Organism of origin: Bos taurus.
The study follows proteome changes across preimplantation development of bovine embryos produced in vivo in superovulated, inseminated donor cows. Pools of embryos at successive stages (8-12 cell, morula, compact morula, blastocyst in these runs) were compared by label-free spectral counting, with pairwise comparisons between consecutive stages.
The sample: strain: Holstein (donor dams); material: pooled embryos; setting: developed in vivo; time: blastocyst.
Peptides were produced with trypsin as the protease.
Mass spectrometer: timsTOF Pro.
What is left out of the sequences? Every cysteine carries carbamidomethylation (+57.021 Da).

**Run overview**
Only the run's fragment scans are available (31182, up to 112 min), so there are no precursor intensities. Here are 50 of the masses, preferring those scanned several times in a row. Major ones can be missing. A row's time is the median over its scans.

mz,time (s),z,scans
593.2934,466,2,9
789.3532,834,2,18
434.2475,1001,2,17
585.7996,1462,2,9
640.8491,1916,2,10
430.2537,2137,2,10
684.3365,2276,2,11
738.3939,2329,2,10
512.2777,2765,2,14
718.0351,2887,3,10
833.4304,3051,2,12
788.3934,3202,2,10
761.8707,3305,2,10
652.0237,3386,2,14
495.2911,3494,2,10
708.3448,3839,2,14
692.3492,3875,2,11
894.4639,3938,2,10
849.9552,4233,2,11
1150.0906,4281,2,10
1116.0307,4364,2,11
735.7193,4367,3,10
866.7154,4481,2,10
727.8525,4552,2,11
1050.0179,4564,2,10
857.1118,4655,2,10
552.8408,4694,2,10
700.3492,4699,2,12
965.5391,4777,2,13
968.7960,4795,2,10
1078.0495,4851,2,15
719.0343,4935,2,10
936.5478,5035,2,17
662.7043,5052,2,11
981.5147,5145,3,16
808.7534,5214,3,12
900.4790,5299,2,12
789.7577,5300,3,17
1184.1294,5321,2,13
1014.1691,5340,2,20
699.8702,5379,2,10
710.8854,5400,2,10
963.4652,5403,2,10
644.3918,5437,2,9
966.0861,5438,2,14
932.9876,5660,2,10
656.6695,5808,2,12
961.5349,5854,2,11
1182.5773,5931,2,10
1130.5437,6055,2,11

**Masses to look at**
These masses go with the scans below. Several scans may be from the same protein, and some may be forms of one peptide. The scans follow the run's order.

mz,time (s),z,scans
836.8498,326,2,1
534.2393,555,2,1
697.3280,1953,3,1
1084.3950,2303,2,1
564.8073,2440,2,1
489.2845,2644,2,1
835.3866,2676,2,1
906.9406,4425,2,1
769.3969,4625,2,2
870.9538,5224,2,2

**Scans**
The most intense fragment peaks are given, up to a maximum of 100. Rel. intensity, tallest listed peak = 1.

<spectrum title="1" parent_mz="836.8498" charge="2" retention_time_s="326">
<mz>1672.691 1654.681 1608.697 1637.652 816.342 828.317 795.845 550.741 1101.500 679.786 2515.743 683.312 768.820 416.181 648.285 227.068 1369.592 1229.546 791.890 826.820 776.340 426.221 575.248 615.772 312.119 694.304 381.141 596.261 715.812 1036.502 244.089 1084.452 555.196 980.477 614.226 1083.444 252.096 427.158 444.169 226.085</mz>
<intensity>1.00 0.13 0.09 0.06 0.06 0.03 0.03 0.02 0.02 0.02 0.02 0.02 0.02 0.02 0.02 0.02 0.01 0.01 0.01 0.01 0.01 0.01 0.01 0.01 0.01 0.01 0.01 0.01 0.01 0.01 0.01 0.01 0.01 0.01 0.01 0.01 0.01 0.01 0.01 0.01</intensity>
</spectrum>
Explained peaks:
426.22: y3
816.34: y6
550.74: y9++
1229.55: y10
679.79: y11++
244.09: b2
444.17: b4
1083.44: y9-NH3
226.09: b2-H2O
227.07: b2-NH3
555.20: b5-H2O
828.32: p-NH3++
1672.69: p
1084.45: y9-NH3 isotope
Best hit: ENAEEGQVNM[Oxidation]ENHR
ID confidence: fairly high, 90%
Not ruled out: none in contention

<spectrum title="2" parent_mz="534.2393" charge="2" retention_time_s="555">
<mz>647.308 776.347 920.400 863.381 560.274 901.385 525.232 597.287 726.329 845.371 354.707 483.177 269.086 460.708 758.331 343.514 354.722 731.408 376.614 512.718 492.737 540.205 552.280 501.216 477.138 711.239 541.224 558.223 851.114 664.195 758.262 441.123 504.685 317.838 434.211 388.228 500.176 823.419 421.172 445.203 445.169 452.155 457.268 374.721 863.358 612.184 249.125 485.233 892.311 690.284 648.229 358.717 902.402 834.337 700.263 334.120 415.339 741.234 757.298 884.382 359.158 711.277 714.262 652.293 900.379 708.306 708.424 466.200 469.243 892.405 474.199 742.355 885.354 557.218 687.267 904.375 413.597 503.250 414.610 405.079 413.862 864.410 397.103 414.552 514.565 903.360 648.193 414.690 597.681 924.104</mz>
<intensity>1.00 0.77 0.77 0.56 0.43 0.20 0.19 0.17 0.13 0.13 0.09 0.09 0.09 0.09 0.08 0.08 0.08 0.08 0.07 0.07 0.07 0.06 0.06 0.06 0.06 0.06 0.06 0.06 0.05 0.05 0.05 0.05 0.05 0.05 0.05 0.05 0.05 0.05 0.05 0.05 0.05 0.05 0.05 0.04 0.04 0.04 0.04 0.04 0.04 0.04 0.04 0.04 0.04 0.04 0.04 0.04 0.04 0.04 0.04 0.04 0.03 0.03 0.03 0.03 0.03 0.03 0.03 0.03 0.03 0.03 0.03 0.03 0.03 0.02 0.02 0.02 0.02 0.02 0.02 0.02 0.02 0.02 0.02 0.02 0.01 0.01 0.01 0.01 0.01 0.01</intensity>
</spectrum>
Explained peaks:
597.29: y5
726.33: y6
863.38: y7
920.40: y8
460.71: y8++
558.22: b5
687.27: b6
834.34: b7
708.31: y6-H2O
845.37: y7-H2O
902.40: y8-H2O
903.36: b8-H2O
525.23: p-H2O++
483.18: HESE internal
Best hit: FGHESEFSK
ID confidence: high, 99%
Not ruled out: none in contention

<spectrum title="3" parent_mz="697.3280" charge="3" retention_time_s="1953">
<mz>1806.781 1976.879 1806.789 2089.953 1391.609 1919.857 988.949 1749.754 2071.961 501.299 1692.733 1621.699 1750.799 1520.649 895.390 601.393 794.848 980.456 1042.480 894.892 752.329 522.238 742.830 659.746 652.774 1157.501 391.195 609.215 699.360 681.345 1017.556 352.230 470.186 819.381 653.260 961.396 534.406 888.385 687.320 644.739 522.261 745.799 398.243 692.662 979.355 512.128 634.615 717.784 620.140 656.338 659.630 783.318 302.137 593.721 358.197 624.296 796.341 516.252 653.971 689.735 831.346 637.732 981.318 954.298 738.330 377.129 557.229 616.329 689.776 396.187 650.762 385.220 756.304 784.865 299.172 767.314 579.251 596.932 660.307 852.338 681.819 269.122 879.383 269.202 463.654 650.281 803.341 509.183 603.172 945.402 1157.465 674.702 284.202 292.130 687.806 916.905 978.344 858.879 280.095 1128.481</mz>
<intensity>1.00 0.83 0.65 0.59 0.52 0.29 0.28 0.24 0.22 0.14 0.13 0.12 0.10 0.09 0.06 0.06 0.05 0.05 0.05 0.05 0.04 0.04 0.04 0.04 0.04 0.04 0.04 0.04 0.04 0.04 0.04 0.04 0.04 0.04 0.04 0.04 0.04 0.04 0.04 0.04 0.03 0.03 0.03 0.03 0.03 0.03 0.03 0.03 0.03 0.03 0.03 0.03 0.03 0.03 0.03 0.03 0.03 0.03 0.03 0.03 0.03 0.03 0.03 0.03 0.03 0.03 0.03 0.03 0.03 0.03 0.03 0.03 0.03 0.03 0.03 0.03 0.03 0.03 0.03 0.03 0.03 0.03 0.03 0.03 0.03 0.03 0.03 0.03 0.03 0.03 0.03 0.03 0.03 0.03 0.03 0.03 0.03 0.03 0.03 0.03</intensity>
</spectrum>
Explained peaks:
501.30: y5
616.33: y6
1042.48: y10
1157.50: y11
579.25: y11++
1391.61: y13
1520.65: y14
1621.70: y15
1692.73: y16
1749.75: y17
1806.79: y18
1919.86: y19
1976.88: y20
988.95: y20++
659.63: y20+++
699.36: b8
894.89: y18-H2O++
681.35: b8-H2O
2089.95: p
299.17: LGGA internal
895.39: y18-H2O++ isotope
Best hit: LGLGGATEPHDSHSDDSPLGK
ID confidence: high, 99%
Not ruled out: none in contention

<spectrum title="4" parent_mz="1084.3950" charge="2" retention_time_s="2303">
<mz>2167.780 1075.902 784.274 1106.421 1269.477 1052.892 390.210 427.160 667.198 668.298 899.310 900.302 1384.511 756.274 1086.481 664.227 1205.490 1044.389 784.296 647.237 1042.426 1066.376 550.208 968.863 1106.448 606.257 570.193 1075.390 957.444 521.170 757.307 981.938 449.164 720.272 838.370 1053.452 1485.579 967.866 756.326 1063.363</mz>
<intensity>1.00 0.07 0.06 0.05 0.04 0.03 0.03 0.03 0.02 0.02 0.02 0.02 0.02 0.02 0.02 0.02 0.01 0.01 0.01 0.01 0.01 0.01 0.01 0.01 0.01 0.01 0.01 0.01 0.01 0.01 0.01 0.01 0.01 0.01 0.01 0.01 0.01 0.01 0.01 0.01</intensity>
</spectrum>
Explained peaks:
390.21: y4
668.30: y6
1106.42: y10
1269.48: y11
1384.51: y12
570.19: b5
784.27: b7
899.31: b8
667.20: b6-H2O
1075.39: p-H2O++
1075.90: p-NH3++
2167.78: p
Best hit: SM[Oxidation]GYDDVDYGM[Dioxidation]MSDYGTGR
ID confidence: very low, 20%
Not ruled out: SM[Oxidation]GYDDVDYGMM[Dioxidation]SDYGTGR [very low, 20%]; other [low, 60%]

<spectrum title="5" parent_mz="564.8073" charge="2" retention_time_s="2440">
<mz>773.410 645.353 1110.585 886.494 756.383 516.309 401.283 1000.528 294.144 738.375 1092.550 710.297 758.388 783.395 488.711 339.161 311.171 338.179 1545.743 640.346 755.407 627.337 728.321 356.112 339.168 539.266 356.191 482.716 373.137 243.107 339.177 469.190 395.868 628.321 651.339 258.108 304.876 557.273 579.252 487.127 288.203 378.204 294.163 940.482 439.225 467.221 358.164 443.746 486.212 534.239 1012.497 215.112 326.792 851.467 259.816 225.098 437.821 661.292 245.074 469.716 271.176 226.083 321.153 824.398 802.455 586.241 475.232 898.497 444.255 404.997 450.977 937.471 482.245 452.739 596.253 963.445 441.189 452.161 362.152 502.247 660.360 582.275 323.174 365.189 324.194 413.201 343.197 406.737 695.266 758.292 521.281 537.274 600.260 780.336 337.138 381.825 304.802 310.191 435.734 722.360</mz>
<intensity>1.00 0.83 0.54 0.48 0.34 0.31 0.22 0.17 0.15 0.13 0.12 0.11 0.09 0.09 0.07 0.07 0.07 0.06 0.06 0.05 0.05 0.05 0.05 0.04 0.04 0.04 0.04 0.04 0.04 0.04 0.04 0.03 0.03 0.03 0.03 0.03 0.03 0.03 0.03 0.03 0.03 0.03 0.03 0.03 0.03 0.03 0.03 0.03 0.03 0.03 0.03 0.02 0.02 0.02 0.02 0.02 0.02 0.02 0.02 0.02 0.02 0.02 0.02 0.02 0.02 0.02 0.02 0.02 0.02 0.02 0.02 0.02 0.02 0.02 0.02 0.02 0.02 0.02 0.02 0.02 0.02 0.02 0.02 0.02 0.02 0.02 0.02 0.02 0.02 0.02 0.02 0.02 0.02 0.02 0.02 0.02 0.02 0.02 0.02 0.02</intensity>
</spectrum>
Explained peaks:
288.20: y2
401.28: y3
516.31: y4
645.35: y5
323.17: y5++
773.41: y6
886.49: y7
443.75: y7++
1000.53: y8
243.11: b2
356.19: b3
728.32: b6
271.18: y2-NH3
627.34: y5-H2O
628.32: y5-NH3
755.41: y6-H2O
756.38: y6-NH3
378.20: y6-H2O++
225.10: b2-H2O
226.08: b2-NH3
338.18: b3-H2O
339.17: b3-NH3
467.22: b4-NH3
596.25: b5-NH3
710.30: b6-H2O
937.47: b8-NH3
215.11: a2
245.07: ED internal
258.11: QE internal
Best hit: QNLQEDLLR
ID confidence: fairly high, 90%
Not ruled out: none in contention

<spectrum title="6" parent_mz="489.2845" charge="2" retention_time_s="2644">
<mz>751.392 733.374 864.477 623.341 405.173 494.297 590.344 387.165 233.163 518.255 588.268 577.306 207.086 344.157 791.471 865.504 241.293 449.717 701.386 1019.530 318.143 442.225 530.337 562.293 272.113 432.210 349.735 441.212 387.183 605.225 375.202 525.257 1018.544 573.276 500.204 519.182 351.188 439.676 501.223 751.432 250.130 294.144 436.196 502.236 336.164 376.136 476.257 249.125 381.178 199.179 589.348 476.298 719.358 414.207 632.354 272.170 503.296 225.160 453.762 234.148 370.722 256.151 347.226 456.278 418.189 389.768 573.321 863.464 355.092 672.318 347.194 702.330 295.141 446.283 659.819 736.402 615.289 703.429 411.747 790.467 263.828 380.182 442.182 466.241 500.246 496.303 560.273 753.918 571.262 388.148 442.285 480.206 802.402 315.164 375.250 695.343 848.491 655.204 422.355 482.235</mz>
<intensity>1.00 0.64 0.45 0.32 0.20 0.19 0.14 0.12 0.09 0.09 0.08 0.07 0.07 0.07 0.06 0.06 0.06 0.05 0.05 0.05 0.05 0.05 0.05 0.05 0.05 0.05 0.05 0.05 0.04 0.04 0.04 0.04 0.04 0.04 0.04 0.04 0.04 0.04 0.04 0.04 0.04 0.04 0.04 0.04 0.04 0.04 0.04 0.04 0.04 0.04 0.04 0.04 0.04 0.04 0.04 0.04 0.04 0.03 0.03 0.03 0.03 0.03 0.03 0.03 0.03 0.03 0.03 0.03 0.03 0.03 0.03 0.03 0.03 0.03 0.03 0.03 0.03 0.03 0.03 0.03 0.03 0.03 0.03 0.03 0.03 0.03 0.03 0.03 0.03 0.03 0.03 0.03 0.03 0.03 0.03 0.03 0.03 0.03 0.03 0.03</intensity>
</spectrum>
Explained peaks:
234.15: y2
347.23: y3
494.30: y4
623.34: y5
751.39: y6
864.48: y7
733.37: y6-H2O
199.18: a2
387.17: QEF-H2O internal
405.17: QEF internal
518.26: IQEF internal
Best hit: IIQEFLSK
ID confidence: high, 99%
Not ruled out: none in contention

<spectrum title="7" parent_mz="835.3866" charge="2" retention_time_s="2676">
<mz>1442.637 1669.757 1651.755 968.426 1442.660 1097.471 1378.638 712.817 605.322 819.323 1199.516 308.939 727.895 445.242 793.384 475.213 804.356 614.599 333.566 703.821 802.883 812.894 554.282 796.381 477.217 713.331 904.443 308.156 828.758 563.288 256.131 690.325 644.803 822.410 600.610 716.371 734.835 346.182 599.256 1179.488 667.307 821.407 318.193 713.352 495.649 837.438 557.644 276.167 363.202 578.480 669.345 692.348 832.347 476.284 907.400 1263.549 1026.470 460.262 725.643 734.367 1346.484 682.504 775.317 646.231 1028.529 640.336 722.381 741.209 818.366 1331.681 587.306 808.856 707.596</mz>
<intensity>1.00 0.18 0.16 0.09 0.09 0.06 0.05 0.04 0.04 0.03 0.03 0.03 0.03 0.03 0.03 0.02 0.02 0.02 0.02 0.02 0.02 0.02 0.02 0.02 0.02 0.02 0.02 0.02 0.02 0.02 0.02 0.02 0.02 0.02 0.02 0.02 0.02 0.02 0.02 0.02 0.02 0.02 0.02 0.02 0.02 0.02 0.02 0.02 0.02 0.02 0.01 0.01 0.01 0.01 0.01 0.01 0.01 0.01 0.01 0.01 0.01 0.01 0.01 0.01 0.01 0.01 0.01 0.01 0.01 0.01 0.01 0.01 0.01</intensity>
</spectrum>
Explained peaks:
276.17: y2
476.28: y4
605.32: y5
734.37: y6
821.41: y7
968.43: y8
1097.47: y9
1442.64: y12
587.31: y5-H2O
716.37: y6-H2O
1378.64: y12-CH4SO
712.82: y12-H2O++
308.16: b3-NH3
832.35: b7-NH3
445.24: VPFT internal
Best hit: QVPFTEM[Oxidation]SEESITR
ID confidence: high, 99%
Not ruled out: none in contention

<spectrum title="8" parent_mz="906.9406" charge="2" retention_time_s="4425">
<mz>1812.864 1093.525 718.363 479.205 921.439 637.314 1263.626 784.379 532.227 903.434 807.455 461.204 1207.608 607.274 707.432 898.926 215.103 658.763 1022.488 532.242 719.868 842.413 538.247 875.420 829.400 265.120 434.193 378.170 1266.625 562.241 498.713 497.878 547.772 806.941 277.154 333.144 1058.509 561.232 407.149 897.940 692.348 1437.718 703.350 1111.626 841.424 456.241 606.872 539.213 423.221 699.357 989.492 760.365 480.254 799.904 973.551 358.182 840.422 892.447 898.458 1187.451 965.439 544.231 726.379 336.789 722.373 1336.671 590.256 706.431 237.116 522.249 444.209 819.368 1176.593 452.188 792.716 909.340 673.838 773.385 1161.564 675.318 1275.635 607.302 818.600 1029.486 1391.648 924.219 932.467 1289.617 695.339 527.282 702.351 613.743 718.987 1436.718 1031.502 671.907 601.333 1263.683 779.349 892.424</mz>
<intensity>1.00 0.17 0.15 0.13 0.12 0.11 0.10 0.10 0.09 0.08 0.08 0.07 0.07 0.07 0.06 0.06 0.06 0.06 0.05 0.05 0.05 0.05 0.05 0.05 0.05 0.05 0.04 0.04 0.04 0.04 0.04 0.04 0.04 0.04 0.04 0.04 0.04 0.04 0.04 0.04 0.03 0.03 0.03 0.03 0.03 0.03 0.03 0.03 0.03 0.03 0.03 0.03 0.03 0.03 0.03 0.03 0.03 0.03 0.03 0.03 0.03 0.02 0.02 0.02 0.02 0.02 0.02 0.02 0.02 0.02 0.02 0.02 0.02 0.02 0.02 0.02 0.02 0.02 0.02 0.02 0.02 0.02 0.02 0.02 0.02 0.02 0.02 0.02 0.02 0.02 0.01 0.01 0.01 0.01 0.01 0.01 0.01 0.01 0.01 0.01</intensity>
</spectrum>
Explained peaks:
423.22: y3
538.25: y4
637.31: y5
784.38: y6
921.44: y7
1022.49: y8
1093.53: y9
1263.63: y11
718.36: y13++
799.90: y14++
215.10: b2
378.17: b3
479.21: b4
607.27: b6
892.45: b9
1029.49: b10
1275.64: b12
903.43: y7-H2O
840.42: y15-H2O++
461.20: b4-H2O
532.24: b5-H2O
702.35: b7-H2O
773.39: b8-H2O
760.37: b14-H2O++
897.94: p-H2O++
1812.86: p
Best hit: DVYTAGIATHFVDFEK
ID confidence: high, 99%
Not ruled out: none in contention

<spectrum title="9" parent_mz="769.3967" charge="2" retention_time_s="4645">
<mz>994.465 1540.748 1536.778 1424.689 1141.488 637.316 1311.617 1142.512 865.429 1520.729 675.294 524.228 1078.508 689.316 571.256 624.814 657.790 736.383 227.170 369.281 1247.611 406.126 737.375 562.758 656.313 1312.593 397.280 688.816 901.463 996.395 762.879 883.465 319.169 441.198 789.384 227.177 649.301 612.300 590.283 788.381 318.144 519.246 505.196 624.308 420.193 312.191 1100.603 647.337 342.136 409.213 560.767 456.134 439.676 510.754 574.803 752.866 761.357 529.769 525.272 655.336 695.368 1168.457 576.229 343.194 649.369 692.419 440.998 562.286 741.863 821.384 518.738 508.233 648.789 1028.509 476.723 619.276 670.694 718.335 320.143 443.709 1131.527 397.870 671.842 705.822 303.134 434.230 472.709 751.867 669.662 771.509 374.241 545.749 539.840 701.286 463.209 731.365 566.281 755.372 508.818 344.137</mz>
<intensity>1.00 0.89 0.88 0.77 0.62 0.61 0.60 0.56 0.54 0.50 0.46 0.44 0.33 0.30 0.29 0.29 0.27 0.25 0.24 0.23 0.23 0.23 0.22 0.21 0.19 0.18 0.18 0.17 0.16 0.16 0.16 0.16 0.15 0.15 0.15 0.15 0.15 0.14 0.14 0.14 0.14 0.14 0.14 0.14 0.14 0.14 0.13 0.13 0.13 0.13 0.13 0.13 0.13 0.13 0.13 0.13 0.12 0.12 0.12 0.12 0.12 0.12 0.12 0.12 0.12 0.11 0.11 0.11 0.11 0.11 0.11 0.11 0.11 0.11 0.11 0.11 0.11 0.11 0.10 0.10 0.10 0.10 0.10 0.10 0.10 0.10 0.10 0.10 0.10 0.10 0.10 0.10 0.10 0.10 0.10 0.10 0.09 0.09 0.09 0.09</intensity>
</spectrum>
Explained peaks:
409.21: y3
524.23: y4
637.32: y5
736.38: y6
865.43: y7
994.47: y8
1141.49: y9
571.26: y9++
1311.62: y11
656.31: y11++
1424.69: y12
227.18: b2
397.28: b4
901.46: b8
619.28: y10-NH3++
1247.61: y11-CH4SO
624.31: y11-CH4SO++
655.34: b6-H2O
883.47: b8-H2O
369.28: a4
406.13: M[Oxidation]EE internal
505.20: M[Oxidation]EEV internal
Best hit: IIGIM[Oxidation]EEVIDDFK
ID confidence: high, 99%
Not ruled out: none in contention

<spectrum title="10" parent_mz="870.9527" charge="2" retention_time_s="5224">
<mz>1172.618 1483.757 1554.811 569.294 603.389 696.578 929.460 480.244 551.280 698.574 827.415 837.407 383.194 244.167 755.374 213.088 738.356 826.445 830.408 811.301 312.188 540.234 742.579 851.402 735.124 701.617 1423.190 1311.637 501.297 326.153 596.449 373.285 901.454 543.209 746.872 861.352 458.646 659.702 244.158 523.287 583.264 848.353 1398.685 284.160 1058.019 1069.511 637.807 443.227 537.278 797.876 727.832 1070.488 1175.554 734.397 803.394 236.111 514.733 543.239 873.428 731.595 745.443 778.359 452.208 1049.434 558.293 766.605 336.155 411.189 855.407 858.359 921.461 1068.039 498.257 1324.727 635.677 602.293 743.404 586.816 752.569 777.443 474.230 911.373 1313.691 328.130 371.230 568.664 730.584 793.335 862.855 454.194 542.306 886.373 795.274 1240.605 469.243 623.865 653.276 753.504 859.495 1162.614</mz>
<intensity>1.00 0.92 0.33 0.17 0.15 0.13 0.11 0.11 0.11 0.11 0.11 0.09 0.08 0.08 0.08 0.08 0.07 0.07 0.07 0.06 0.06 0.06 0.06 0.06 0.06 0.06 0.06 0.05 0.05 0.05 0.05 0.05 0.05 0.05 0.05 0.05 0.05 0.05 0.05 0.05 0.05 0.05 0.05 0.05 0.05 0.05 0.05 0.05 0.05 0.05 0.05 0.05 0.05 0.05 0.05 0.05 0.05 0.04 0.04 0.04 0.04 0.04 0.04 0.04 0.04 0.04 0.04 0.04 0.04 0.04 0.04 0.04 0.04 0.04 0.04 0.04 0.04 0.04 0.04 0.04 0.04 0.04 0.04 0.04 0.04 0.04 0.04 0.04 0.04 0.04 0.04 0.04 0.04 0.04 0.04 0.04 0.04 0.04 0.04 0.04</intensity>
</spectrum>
Explained peaks:
244.17: y2
603.39: y5
1172.62: y10
586.82: y10++
1554.81: y14
569.29: b6
1398.69: b13
551.28: b6-H2O
383.19: VAPD internal
653.28: PDVPED internal
Best hit: SVAPDVPEDLDFLVPK
ID confidence: fairly high, 90%
Not ruled out: none in contention

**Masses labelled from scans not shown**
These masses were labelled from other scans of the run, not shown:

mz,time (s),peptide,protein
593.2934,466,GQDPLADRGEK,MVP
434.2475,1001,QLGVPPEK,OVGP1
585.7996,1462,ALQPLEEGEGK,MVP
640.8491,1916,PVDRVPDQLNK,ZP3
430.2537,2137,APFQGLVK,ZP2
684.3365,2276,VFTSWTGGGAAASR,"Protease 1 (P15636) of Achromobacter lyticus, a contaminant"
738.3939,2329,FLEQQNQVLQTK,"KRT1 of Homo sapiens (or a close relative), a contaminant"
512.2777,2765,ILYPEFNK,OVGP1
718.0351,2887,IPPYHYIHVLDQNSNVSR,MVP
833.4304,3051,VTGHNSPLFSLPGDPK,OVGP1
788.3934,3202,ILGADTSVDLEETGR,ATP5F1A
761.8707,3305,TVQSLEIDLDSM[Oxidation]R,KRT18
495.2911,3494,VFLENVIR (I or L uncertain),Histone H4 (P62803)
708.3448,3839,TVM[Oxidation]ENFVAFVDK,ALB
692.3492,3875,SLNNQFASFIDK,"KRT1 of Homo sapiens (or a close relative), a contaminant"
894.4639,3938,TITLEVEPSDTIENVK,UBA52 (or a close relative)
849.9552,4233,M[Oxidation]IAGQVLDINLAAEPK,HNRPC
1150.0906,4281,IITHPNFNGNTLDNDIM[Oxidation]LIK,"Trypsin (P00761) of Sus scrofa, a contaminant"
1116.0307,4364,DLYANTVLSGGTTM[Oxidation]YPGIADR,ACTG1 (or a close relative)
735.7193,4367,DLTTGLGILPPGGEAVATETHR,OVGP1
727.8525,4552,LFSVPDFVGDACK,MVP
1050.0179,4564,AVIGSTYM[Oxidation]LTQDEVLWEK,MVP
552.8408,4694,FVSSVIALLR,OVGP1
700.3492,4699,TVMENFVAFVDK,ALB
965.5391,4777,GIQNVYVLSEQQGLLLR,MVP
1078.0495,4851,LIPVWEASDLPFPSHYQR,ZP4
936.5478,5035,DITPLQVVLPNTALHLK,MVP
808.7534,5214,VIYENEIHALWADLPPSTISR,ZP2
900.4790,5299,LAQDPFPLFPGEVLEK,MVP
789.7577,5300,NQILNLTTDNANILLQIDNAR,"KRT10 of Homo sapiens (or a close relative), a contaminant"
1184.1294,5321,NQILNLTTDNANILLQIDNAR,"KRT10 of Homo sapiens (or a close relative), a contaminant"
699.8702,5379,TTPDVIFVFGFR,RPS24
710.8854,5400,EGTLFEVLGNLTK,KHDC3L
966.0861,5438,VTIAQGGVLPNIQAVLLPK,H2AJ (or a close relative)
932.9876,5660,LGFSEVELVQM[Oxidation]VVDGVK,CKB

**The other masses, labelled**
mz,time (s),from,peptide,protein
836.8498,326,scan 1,ENAEEGQVNM[Oxidation]ENHR,CD99
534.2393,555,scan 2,FGHESEFSK,ZNF638
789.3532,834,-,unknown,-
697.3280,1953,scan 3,LGLGGATEPHDSHSDDSPLGK,SLC39A4
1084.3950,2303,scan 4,SM[Oxidation]GYDDVDYGM[Dioxidation]MSDYGTGR (only a guess),"CTNND1, if the peptide is right"
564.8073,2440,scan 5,QNLQEDLLR,MSH2
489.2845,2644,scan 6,IIQEFLSK,MSH2
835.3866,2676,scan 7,QVPFTEM[Oxidation]SEESITR,MSH2
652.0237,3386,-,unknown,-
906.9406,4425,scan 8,DVYTAGIATHFVDFEK,HIBCH
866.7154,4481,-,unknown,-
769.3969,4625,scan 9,IIGIM[Oxidation]EEVIDDFK,MSH6
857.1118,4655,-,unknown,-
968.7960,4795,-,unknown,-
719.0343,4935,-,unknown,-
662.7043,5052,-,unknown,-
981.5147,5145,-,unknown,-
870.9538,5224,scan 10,SVAPDVPEDLDFLVPK,ZNF638
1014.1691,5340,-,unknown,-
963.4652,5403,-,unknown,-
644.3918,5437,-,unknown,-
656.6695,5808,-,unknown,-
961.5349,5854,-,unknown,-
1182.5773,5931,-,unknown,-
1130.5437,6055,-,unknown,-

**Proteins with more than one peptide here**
- Scans 2 and 10: 2 peptides of Zinc finger protein 638 (ZNF638, A0AAA9TB71). These scans cover residues 722-730 and 2040-2055 of its 2108 residues.
- Scans 5, 6 and 7: 3 peptides of DNA mismatch repair protein Msh2 (MSH2, Q3MHE4). These scans cover residues 374-382, 883-890 and 893-906 of its 934 residues.